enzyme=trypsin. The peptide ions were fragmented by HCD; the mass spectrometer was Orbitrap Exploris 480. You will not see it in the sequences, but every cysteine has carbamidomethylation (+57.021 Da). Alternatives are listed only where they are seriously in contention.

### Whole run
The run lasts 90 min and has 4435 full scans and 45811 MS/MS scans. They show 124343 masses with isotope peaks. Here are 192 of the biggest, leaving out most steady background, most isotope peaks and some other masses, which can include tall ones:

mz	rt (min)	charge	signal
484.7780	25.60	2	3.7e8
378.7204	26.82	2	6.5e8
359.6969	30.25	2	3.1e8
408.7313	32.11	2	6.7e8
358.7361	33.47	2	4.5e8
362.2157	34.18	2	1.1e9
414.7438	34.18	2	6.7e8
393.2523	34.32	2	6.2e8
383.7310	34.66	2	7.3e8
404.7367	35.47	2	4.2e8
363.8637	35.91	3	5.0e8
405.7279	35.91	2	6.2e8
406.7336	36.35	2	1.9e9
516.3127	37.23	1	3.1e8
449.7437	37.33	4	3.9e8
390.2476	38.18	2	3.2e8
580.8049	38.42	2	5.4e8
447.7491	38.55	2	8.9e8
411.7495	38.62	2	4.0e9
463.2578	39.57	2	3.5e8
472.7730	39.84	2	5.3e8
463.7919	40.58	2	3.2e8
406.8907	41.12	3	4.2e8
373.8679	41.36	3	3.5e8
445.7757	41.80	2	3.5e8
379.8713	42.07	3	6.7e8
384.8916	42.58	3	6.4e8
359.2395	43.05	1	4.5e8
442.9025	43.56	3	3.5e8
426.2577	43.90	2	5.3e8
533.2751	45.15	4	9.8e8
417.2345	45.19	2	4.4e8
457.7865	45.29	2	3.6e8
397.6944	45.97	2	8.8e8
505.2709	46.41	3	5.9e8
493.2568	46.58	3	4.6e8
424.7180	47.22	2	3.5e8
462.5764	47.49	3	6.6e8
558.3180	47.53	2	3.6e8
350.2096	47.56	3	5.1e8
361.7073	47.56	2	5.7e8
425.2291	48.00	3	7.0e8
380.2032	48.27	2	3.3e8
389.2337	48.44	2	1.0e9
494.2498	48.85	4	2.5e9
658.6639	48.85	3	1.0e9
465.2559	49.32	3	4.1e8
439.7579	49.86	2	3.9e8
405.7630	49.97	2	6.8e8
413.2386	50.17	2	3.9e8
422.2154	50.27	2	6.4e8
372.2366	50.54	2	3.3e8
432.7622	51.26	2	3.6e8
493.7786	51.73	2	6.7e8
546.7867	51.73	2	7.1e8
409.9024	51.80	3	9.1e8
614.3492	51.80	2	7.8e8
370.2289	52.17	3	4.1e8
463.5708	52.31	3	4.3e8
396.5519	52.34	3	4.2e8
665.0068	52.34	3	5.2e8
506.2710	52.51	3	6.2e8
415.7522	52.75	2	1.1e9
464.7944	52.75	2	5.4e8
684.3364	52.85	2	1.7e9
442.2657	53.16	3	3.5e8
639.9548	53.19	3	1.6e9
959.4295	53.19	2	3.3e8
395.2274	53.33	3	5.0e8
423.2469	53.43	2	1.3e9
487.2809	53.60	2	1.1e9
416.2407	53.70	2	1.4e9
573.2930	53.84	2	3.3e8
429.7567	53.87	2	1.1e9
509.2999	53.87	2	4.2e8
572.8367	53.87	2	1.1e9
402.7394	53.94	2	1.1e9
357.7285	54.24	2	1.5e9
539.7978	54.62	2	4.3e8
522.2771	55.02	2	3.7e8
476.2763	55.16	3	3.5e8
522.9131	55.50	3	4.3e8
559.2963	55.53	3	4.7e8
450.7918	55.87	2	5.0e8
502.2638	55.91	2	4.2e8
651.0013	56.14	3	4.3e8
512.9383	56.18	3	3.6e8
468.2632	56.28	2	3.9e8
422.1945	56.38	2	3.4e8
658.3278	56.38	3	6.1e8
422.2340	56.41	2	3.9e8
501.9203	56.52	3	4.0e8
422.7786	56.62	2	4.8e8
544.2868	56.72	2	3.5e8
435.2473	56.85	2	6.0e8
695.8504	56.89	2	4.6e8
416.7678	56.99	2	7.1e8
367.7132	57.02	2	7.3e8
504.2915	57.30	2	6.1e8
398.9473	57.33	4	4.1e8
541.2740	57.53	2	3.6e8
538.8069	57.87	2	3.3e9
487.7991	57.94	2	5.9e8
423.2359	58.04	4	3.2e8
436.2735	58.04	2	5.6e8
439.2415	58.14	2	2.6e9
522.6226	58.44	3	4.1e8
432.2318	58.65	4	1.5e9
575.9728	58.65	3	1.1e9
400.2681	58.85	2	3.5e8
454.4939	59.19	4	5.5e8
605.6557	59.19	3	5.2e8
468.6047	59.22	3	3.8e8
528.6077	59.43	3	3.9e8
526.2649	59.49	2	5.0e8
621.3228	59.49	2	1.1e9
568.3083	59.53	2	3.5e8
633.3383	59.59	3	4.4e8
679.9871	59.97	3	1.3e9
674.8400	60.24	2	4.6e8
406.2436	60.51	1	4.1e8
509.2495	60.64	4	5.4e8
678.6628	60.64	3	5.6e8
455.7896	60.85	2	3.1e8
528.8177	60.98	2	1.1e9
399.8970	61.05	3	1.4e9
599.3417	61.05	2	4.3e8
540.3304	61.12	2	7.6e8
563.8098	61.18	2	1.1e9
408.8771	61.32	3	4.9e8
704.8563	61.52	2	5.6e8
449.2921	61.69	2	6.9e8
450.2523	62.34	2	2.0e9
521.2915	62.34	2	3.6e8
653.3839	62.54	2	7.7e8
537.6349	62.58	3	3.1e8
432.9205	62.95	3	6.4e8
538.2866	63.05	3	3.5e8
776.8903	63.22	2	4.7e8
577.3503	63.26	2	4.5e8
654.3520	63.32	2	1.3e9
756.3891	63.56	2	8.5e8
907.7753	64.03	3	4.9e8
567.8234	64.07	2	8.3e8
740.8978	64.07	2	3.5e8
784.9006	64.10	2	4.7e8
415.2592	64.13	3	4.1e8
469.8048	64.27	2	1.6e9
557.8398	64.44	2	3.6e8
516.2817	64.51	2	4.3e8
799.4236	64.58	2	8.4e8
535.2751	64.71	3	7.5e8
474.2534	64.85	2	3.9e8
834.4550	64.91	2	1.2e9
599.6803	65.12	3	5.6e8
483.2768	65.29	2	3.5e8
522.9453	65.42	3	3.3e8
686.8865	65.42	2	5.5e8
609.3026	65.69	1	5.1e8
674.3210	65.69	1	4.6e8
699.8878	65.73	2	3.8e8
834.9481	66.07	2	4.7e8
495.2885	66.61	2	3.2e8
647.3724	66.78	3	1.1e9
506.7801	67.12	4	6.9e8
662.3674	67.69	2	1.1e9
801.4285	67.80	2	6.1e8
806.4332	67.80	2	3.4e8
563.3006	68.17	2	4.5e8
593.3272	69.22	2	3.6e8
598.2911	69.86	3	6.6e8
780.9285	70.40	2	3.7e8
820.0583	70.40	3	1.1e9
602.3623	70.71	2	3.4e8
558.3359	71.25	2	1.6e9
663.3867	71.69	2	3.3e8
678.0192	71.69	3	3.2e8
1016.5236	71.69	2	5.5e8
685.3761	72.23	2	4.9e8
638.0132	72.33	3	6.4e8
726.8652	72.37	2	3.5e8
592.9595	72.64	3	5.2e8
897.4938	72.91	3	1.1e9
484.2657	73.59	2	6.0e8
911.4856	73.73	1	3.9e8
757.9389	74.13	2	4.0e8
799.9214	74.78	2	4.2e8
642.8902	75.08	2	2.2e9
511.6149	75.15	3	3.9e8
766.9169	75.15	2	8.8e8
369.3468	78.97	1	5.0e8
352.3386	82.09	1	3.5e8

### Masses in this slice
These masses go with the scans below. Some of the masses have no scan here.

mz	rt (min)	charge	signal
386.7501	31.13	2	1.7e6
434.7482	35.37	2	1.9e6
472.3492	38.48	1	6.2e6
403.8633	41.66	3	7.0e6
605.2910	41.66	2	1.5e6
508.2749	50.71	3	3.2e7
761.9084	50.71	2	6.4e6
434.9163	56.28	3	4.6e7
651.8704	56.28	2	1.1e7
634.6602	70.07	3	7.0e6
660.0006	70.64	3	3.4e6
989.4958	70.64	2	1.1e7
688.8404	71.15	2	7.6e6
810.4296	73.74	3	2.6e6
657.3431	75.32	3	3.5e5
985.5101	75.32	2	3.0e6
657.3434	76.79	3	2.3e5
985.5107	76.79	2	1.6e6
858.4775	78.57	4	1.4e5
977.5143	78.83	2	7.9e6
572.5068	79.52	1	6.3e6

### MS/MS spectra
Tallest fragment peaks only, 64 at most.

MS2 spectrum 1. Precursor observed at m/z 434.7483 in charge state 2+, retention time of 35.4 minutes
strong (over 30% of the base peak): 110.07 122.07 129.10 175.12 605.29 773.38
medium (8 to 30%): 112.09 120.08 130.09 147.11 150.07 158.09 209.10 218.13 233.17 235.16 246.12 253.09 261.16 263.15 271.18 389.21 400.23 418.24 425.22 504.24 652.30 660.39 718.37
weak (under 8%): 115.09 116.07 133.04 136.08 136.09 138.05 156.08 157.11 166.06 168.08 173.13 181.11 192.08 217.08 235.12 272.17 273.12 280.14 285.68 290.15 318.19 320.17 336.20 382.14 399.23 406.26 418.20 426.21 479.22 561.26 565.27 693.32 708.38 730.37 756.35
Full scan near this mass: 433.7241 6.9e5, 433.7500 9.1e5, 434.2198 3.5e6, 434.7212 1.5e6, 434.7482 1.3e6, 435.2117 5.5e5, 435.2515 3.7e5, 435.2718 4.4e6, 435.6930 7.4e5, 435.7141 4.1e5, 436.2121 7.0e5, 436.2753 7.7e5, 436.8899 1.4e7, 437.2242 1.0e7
Possible peptides:
- AHAIDTIK (50%)
Fragment annotation:
110.07,Imm-H
129.10,y_1-H2O
147.11,y_1
209.10,b_2
130.09,y_1-NH3
660.39,y_6
181.11,a_2
399.23,y_7²⁺
280.14,b_3

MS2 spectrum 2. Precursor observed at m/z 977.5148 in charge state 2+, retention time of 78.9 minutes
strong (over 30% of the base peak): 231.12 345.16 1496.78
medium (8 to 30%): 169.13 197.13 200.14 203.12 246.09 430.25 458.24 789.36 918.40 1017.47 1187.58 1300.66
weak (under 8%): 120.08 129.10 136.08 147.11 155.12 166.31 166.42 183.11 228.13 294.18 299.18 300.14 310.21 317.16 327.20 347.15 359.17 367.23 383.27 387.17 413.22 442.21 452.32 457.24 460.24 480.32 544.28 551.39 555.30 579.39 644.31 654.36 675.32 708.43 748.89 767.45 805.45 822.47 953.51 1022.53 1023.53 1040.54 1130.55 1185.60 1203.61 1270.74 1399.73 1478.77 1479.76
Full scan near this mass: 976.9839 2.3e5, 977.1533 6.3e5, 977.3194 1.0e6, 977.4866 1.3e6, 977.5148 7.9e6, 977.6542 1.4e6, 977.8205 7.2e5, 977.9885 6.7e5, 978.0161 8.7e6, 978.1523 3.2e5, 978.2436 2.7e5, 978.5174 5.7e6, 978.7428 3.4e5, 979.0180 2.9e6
Possible peptides:
- VMNIPVLGLVENMSYFK (99%)
Fragment annotation:
345.16,b_3
1496.78,y_13
231.12,b_2
1187.58,y_10
200.14,internal NI-CO
203.12,a_2
430.25,a_4
1300.66,y_11
246.09,internal MN
918.40,y_7
197.13,internal PV
169.13,internal PV-CO
1017.47,y_8
789.36,y_6
458.24,b_4
480.32,internal PVLGL
310.21,internal IPV
544.28,y_4
579.39,internal PVLGLV
1130.55,y_9
367.23,internal PVLG
228.13,internal NI
1479.76,b_14-H2O
294.18,y_2
1399.73,y_12
675.32,y_5
748.89,y_13²⁺
359.17,internal MNI
457.24,y_3
654.36,b_6
147.11,y_1
1478.77,y_13-H2O
317.16,a_3
129.10,y_1-H2O
555.30,b_5
120.08,Imm-F
136.08,Imm-Y
767.45,b_7
383.27,internal VLGL

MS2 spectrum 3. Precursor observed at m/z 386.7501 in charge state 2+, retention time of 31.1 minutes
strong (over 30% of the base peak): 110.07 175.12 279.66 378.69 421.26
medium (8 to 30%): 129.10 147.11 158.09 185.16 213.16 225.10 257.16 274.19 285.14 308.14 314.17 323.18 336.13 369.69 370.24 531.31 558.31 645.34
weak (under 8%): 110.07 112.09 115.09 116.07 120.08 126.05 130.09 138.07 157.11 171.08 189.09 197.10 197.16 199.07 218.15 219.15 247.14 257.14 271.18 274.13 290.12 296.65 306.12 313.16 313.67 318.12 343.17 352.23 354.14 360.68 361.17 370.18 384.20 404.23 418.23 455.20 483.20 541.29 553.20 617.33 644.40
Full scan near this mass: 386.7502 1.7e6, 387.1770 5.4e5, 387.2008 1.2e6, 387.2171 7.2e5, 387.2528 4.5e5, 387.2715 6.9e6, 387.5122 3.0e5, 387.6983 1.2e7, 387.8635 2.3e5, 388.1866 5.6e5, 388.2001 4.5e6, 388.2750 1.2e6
Possible peptides:
- KIIAEAK (75%)
Fragment annotation:
129.10,y_1-H2O
531.31,y_5
147.11,y_1
644.40,y_6
218.15,y_2
130.09,y_1-NH3
418.23,y_4

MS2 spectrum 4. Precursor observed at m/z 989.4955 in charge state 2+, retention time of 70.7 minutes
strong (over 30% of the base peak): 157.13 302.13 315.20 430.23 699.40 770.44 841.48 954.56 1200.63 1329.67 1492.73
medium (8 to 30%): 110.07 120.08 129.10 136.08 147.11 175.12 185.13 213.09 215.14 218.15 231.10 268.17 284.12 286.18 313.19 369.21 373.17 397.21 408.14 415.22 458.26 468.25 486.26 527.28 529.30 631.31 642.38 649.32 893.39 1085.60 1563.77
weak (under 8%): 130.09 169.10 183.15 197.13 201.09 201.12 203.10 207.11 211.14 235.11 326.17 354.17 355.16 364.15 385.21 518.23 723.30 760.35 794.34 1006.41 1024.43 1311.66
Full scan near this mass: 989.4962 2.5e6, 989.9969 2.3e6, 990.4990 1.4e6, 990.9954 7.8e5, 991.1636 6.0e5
Possible peptides:
- ALTEAYEDMIAAGIVDPAK (99%)
Fragment annotation:
315.20,y_3
841.48,y_9
699.40,y_7
770.44,y_8
1329.67,y_13
1200.63,y_12
430.23,y_4
302.13,internal TEA
1492.73,y_14
954.56,y_10
157.13,a_2
185.13,b_2
529.30,y_5
231.10,internal TE
1085.60,y_11
268.17,b_3-H2O
468.25,b_5-H2O
397.21,b_4-H2O
136.08,Imm-Y
147.11,y_1
129.10,y_1-H2O
286.18,b_3
486.26,b_5
1563.77,y_15
415.22,b_4
893.39,b_8
213.09,internal DP
284.12,internal DPA
631.31,b_6-H2O
408.14,internal YED
642.38,y_6
215.14,internal LT
458.26,a_5
313.19,internal IAAG
218.15,y_2
649.32,b_6
1024.43,b_9
197.13,internal LT-H2O
235.11,internal AY
203.10,internal TE-CO
169.10,internal PA
207.11,internal AY-CO
364.15,internal EAY
130.09,y_1-NH3
1006.41,b_9-H2O
760.35,b_7-H2O
1311.66,y_13-H2O
385.21,internal GIVD
201.09,internal EA
201.12,y_2-NH3

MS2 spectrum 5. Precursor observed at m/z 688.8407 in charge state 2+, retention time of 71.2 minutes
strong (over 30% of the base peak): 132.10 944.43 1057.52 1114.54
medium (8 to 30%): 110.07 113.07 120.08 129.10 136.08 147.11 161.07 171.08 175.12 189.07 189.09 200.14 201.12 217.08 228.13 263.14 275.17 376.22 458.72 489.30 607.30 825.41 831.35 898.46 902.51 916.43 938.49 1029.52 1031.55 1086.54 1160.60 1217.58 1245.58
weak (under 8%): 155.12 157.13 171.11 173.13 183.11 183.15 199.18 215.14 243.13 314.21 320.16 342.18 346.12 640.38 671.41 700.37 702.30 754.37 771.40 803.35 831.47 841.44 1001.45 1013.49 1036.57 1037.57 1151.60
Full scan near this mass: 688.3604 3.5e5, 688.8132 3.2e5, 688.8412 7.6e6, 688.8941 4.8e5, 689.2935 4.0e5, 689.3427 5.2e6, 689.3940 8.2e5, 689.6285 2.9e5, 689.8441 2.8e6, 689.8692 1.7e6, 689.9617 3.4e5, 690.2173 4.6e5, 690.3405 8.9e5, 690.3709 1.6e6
Possible peptides:
- TDEEARELLGML (99%)
Fragment annotation:
1114.54,b_10
1057.52,b_9
944.43,b_8
132.10,y_1
1029.52,a_9
161.07,internal GM-CO
189.07,internal GM
217.08,b_2
831.35,b_7
263.14,y_2
916.43,a_8
1245.58,b_11
1217.58,a_11
1160.60,y_10
1031.55,y_9
902.51,y_8
1086.54,a_10
189.09,a_2
215.14,internal EL-CO
702.30,b_6
831.47,y_7
803.35,a_7
243.13,internal EL
346.12,b_3
171.11,internal LG
320.16,y_3

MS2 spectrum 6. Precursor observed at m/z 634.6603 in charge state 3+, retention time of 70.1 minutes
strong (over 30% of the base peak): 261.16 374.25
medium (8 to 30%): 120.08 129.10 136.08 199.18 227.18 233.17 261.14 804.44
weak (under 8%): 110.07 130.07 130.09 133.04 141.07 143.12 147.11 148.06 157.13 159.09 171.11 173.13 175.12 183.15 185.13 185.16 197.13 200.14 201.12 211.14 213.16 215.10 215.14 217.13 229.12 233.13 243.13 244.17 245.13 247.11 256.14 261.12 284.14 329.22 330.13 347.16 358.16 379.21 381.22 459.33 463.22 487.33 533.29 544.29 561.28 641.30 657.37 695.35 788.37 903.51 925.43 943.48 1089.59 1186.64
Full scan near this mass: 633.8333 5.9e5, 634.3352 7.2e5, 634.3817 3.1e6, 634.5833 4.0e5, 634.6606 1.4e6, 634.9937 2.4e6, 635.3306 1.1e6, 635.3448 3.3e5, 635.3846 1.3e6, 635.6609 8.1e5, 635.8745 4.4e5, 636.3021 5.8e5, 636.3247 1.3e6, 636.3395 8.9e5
Possible peptides:
- IIVDDCPWVFIYHPK (99%)
Fragment annotation:
227.18,b_2
199.18,a_2
120.08,Imm-F
129.10,y_1-H2O
804.44,y_6
136.08,Imm-Y
110.07,Imm-H
244.17,y_2
1186.64,y_9
147.11,y_1
903.51,y_7
159.09,Imm-W
657.37,y_5
561.28,internal FIYH
133.04,Imm-C(cam)
381.22,y_3
544.29,y_4
130.09,y_1-NH3
330.13,internal VDD
1089.59,y_8

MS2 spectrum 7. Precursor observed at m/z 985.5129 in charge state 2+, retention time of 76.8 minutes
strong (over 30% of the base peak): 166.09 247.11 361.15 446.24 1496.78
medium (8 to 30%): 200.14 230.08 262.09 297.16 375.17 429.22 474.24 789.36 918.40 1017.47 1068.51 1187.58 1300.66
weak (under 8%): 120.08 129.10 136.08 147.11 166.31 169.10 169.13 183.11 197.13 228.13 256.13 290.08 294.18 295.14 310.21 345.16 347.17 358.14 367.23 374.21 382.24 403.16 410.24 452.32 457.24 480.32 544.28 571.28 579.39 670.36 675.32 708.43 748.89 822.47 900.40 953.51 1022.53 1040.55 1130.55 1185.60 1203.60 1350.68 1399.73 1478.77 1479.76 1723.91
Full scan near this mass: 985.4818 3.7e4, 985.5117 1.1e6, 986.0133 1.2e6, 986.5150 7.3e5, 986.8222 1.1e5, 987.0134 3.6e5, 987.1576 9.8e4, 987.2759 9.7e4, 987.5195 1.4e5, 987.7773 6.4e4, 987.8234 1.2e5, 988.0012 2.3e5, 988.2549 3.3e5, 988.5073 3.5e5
Relative to scan 2, the neutral mass is about 16.00 Da heavier. The peaks in common include that scan's y_7, y_8, y_9, y_10, y_11, y_12, y_13 and y_13²⁺. Shifted by that mass: that scan's b_2 to 247.11, b_3 to 361.15, b_4 to 474.24, b_6 to 670.36.
Possible peptides:
- VM[Oxidation]NIPVLGLVENMSYFK (99%)
Fragment annotation:
361.15,b_3
1496.78,y_13
247.11,b_2
446.24,a_4
474.24,b_4
1187.58,y_10
1300.66,y_11
200.14,internal NI-CO
918.40,y_7
375.17,internal M[Oxidation]NI
789.36,y_6
1017.47,y_8
262.09,internal M[Oxidation]N
297.16,b_3-CH4SO
579.39,internal PVLGLV
480.32,internal PVLGL
544.28,y_4
197.13,internal PV
953.51,prec-CH4SO²⁺
169.13,internal PV-CO
675.32,y_5
120.08,Imm-F
1479.76,y_13-NH3
183.11,b_2-CH4SO
410.24,b_4-CH4SO
294.18,y_2
1130.55,y_9
367.23,internal PVLG
310.21,internal IPV
136.08,Imm-Y
228.13,internal NI
147.11,y_1
457.24,y_3
1723.91,y_15
1478.77,y_13-H2O
1399.73,y_12
129.10,y_1-H2O
670.36,b_6
748.89,y_13²⁺

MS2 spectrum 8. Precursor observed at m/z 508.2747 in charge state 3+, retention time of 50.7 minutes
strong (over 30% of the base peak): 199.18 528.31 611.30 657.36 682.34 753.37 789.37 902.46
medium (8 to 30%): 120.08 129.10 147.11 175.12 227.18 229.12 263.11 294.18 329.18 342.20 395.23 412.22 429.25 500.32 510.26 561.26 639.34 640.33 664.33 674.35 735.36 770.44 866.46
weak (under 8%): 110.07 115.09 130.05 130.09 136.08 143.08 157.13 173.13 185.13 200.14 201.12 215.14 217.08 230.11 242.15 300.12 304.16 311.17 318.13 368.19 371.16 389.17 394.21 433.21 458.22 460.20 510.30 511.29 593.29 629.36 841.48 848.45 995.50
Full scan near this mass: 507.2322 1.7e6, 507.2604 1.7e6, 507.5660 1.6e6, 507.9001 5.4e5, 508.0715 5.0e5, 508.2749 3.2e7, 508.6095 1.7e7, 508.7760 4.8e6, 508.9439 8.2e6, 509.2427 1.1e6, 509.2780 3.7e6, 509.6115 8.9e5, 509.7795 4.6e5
Possible peptides:
- KATQVELAATDTFK (99%)
Fragment annotation:
657.36,b_6
753.37,y_7
682.34,y_6
611.30,y_5
528.31,b_5
429.25,b_4
770.44,b_7
129.10,y_1-H2O
395.23,y_3
866.46,y_8
510.26,y_4
294.18,y_2
329.18,b_6²⁺
147.11,y_1
412.22,b_4-NH3
342.20,internal VEL
639.34,b_6-H2O
664.33,y_6-H2O
735.36,y_7-H2O
120.08,Imm-F
229.12,internal VE
500.32,a_5
640.33,b_6-NH3
389.17,internal ATDT
458.22,internal TQVE
318.13,internal TDT
841.48,b_8
157.13,internal LA-CO
230.11,internal TQ
130.09,y_1-NH3
115.09,internal AA-CO
217.08,internal TD
300.12,internal TDT-H2O
368.19,y_7-H2O²⁺
848.45,y_8-H2O
629.36,a_6
185.13,internal LA
201.12,internal VE-CO
995.50,y_9
200.14,b_2
143.08,internal AA
510.30,b_5-H2O
593.29,y_5-H2O

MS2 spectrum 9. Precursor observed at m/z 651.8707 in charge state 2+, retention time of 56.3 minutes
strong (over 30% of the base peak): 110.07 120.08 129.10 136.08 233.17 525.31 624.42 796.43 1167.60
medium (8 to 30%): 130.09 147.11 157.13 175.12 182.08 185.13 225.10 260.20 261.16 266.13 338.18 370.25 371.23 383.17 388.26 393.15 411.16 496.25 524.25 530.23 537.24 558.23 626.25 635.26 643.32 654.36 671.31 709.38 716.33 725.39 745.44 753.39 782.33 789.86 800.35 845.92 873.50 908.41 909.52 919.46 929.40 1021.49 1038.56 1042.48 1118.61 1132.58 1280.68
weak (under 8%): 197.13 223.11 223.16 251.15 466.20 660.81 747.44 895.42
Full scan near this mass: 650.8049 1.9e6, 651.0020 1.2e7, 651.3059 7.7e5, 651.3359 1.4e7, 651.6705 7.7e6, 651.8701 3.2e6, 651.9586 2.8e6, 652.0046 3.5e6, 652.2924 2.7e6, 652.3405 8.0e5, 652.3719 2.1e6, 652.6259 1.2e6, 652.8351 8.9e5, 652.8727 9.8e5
Possible peptides:
- AIEEIKVEMLK (90%)
Fragment annotation:
129.10,y_1-H2O
157.13,a_2
147.11,y_1
185.13,b_2
1118.61,y_9
130.09,y_1-NH3
260.20,y_2
747.44,y_6

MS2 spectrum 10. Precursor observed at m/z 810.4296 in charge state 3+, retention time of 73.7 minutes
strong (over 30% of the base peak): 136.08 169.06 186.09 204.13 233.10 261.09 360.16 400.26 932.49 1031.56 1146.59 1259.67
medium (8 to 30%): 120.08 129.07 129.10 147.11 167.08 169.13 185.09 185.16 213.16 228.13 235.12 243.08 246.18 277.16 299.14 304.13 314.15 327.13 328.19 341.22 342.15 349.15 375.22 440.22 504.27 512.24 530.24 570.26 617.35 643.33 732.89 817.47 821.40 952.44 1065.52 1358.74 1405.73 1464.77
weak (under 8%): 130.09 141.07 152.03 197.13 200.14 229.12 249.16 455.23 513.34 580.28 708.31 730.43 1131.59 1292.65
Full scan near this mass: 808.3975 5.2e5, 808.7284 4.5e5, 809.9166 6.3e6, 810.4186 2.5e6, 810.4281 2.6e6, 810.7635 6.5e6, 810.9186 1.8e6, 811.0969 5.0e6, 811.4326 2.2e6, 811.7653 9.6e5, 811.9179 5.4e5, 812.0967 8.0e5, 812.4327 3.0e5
Possible peptides:
- GQYYLLNIPHVNMEIMIPVGK (90%)
Fragment annotation:
400.26,y_4
186.09,b_2
136.08,Imm-Y
169.06,b_2-NH3
204.13,y_2
349.15,b_3
1464.77,y_13
732.89,y_13²⁺
147.11,y_1
129.10,y_1-H2O
341.22,internal LLN
440.22,internal YYL
708.31,internal PHVNME
513.34,y_5
130.09,y_1-NH3
1131.59,y_10

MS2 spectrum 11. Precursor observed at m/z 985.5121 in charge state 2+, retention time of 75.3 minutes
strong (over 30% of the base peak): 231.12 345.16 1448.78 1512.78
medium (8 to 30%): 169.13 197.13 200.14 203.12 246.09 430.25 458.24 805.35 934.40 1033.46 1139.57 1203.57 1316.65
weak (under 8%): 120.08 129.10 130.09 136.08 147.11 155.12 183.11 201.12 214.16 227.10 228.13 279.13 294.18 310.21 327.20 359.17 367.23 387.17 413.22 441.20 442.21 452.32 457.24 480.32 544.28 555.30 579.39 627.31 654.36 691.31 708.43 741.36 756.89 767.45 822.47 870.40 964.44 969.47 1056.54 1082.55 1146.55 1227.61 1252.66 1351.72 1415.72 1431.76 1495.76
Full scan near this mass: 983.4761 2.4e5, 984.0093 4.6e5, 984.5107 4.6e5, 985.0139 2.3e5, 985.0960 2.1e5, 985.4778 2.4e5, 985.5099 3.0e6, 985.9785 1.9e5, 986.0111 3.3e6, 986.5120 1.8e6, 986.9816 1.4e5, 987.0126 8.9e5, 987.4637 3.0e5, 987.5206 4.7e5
Same precursor as scan 7. A modification may sit on another residue here, which would move the fragments between the two sites. Recurring here: scan 7's y_1, y_2, y_3 and y_4.
Possible peptides:
- VMNIPVLGLVENM[Oxidation]SYFK (99%)
Fragment annotation:
345.16,b_3
1512.78,y_13
1448.78,y_13-CH4SO
231.12,b_2
200.14,internal NI-CO
1203.57,y_10
203.12,a_2
430.25,a_4
197.13,internal PV
1316.65,y_11
169.13,internal PV-CO
1139.57,y_10-CH4SO
246.09,internal MN
934.40,y_7
1033.46,y_8
458.24,b_4
805.35,y_6
1252.66,y_11-CH4SO
310.21,internal IPV
480.32,internal PVLGL
969.47,y_8-CH4SO
870.40,y_7-CH4SO
367.23,internal PVLG
228.13,internal NI
120.08,Imm-F
756.89,y_13²⁺
579.39,internal PVLGLV
129.10,y_1-H2O
544.28,y_4
741.36,y_6-CH4SO
1146.55,y_9
359.17,internal MNI
654.36,b_6
1415.72,y_12
294.18,y_2
147.11,y_1
691.31,y_5
1082.55,y_9-CH4SO
555.30,b_5
136.08,Imm-Y
1495.76,b_14-H2O
1351.72,y_12-CH4SO
130.09,y_1-NH3
767.45,b_7
457.24,y_3
627.31,y_5-CH4SO

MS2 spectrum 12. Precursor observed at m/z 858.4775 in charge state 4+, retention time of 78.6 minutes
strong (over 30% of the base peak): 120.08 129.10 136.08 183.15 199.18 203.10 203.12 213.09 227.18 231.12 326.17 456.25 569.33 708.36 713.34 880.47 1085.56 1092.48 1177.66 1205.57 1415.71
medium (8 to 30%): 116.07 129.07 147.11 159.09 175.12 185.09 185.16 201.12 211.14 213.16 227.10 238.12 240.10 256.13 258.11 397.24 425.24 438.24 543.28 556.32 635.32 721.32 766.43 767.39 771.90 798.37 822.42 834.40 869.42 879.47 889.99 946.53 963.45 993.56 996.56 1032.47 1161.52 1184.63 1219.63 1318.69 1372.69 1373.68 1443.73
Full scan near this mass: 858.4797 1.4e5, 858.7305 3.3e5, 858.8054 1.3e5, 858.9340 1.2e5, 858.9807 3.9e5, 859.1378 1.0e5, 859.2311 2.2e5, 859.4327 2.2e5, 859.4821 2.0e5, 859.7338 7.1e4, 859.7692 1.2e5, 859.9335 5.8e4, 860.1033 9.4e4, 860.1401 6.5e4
Possible peptides:
- ILPSASLIPKDDPTLLLTVAGMVPFKPYFMR (90%)
Fragment annotation:
1085.56,y_8
136.08,Imm-Y
199.18,a_2
120.08,Imm-F
569.33,b_6
713.34,y_5
227.18,b_2
456.25,internal PSASL
879.47,y_23³⁺
822.42,y_14²⁺
175.12,y_1
1443.73,y_12
543.28,y_8²⁺
771.90,y_13²⁺
1372.69,y_11
993.56,b_28³⁺
1184.63,y_9
238.12,internal PSA-H2O
256.13,internal PSA
Likely co-fragmented peptide: MVAPIIEELADEMAGK/2 at m/z 858.93, with y_1 147.11, b_2 231.12, y_7 721.32, y_8 834.40, y_9 963.45, y_10 1092.48, y_11 1205.57, y_13 1415.71

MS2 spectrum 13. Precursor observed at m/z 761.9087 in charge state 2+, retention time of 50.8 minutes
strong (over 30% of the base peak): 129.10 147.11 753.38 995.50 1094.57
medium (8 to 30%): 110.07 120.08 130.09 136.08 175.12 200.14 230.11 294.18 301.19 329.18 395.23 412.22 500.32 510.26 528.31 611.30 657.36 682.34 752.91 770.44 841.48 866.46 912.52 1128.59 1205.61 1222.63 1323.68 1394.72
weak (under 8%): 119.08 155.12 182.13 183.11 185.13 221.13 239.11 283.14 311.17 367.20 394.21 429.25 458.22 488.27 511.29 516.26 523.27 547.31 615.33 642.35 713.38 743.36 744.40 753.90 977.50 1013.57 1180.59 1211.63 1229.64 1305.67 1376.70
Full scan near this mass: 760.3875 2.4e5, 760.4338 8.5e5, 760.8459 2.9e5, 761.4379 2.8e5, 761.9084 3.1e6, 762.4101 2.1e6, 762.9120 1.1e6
Same neutral mass as scan 8, at another charge and at about the same time. The peaks in common include scan 8's y_2, y_3, y_4, y_5, y_6, y_7, y_8 and y_9.
Possible peptides:
- KATQVELAATDTFK (99%)
Fragment annotation:
129.10,y_1-H2O
995.50,y_9
753.38,y_7
1094.57,y_10
147.11,y_1
1323.68,y_12
682.34,y_6
866.46,y_8
395.23,y_3
120.08,Imm-F
294.18,y_2
200.14,b_2
611.30,y_5
230.11,internal TQ
1394.72,y_13
752.91,prec-H2O²⁺
130.09,y_1-NH3
841.48,b_8
329.18,internal TQV
1222.63,y_11
1128.59,b_11
912.52,b_9
770.44,b_7
657.36,b_6
510.26,y_4
528.31,b_5
412.22,b_4-NH3
500.32,a_5
301.19,b_3
1205.61,y_11-NH3
183.11,b_2-NH3
977.50,y_9-H2O
1211.63,b_12-H2O
182.13,b_2-H2O
1229.64,b_12
185.13,internal LA
311.17,internal TQV-H2O
429.25,b_4
1376.70,b_13
458.22,internal TQVE
1305.67,y_12-H2O
1013.57,b_10
615.33,b_12²⁺

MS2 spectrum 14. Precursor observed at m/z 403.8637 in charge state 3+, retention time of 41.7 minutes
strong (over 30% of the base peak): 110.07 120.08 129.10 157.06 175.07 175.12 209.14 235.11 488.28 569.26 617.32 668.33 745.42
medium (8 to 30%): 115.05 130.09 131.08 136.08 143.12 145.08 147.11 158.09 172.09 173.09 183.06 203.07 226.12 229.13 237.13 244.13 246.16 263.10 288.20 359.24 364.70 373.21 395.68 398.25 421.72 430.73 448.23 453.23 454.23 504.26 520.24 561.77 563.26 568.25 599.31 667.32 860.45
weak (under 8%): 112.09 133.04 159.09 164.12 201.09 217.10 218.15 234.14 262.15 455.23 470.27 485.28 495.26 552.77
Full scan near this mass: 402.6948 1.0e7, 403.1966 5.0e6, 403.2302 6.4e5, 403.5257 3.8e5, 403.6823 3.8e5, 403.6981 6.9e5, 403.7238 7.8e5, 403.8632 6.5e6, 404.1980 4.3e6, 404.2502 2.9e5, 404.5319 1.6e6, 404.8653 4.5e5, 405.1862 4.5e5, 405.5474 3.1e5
Possible peptides:
- SDFDKEEIAR (99%)
Fragment annotation:
120.08,Imm-F
617.32,y_5
175.12,y_1
488.28,y_4
175.07,a_2
745.42,y_6
235.11,internal DF-CO
359.24,y_3
430.73,y_7²⁺
246.16,y_2
373.21,y_6²⁺
203.07,b_2
504.26,y_8²⁺
860.45,y_7
364.70,y_6-NH3²⁺
599.31,y_5-H2O
158.09,y_1-NH3
244.13,internal DK
263.10,internal DF
229.13,y_2-NH3
421.72,y_7-H2O²⁺
561.77,y_9²⁺
520.24,internal FDKE
495.26,y_8-H2O²⁺
112.09,Imm-R-NH3
552.77,y_9-H2O²⁺
470.27,y_4-H2O

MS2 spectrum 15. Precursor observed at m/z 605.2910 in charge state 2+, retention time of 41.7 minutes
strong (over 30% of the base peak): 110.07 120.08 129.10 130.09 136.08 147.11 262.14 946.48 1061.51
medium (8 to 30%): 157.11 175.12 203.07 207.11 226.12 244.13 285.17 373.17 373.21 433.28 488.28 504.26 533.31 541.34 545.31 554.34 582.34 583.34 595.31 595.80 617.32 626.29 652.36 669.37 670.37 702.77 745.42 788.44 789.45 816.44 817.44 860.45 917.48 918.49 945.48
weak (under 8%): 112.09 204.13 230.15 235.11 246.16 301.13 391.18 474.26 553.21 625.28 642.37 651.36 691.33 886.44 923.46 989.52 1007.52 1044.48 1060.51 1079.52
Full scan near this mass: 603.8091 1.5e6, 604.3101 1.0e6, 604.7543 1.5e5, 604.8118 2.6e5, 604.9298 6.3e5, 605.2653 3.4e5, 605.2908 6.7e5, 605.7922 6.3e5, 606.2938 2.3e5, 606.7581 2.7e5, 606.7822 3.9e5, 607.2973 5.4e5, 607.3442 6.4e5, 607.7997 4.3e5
Same neutral mass as scan 14, in a different charge state and at about the same time. The peaks in common include that scan's y_1, y_2, y_4, y_5, y_6, y_6²⁺, y_7 and y_8²⁺.
Possible peptides:
- SDFDKEEIAR (95%)
Fragment annotation:
120.08,Imm-F
617.32,y_5
175.12,y_1
745.42,y_6
860.45,y_7
157.11,y_1-H2O
488.28,y_4
504.26,y_8²⁺
203.07,b_2
373.21,y_6²⁺
246.16,y_2
112.09,Imm-R-NH3
1007.52,y_8

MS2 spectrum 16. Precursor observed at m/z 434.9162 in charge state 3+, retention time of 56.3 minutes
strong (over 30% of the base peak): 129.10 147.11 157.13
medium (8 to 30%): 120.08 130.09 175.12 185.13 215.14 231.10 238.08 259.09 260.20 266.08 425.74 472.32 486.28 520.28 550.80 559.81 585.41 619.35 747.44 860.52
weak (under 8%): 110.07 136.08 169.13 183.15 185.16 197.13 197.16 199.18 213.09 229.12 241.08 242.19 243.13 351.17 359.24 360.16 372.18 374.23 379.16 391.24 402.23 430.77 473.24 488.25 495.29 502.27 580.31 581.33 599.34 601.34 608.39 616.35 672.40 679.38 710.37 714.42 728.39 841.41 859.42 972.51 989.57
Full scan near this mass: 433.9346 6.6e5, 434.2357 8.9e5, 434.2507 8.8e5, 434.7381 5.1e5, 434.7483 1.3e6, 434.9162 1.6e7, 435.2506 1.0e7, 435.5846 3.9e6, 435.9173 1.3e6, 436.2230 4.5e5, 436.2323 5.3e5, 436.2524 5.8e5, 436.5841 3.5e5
Same neutral mass as scan 9, at another charge and at about the same time. Recurring here: that scan's b_2, y_1, y_2 and y_6.
Possible peptides:
- AIEEIKVEMLK (99%)
Fragment annotation:
157.13,a_2
129.10,y_1-H2O
147.11,y_1
550.80,y_9-H2O²⁺
619.35,y_5
747.44,y_6
130.09,y_1-NH3
185.13,b_2
259.09,internal EE
260.20,y_2
231.10,internal EE-CO
860.52,y_7
559.81,y_9²⁺
520.28,y_4
215.14,internal IE-CO
486.28,y_8-H2O²⁺
391.24,y_3
242.19,y_2-H2O
601.34,y_5-H2O
430.77,y_7²⁺
241.08,internal EE-H2O
243.13,internal IE
360.16,internal VEM
229.12,internal VE
372.18,internal IEE
374.23,y_6²⁺
488.25,internal KVEM
502.27,y_4-H2O
495.29,y_8²⁺
989.57,y_8
616.35,y_10²⁺
473.24,internal VEML

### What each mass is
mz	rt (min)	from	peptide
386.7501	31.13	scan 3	KIIAEAK (uncertain)
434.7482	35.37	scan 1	AHAIDTIK (uncertain)
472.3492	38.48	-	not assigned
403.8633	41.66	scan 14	SDFDKEEIAR
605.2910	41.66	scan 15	SDFDKEEIAR
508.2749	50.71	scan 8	KATQVELAATDTFK
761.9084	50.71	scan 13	KATQVELAATDTFK
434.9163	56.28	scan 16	AIEEIKVEMLK
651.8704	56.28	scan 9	AIEEIKVEMLK
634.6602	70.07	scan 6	IIVDDCPWVFIYHPK
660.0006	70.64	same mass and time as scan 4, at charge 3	ALTEAYEDMIAAGIVDPAK
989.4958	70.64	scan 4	ALTEAYEDMIAAGIVDPAK
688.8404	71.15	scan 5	TDEEARELLGML
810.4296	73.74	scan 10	GQYYLLNIPHVNMEIMIPVGK
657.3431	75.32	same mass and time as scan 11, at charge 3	VMNIPVLGLVENM[Oxidation]SYFK
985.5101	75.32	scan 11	VMNIPVLGLVENM[Oxidation]SYFK
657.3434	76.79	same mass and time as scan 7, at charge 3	VM[Oxidation]NIPVLGLVENMSYFK
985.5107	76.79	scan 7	VM[Oxidation]NIPVLGLVENMSYFK
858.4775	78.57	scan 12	ILPSASLIPKDDPTLLLTVAGMVPFKPYFMR
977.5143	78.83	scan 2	VMNIPVLGLVENMSYFK
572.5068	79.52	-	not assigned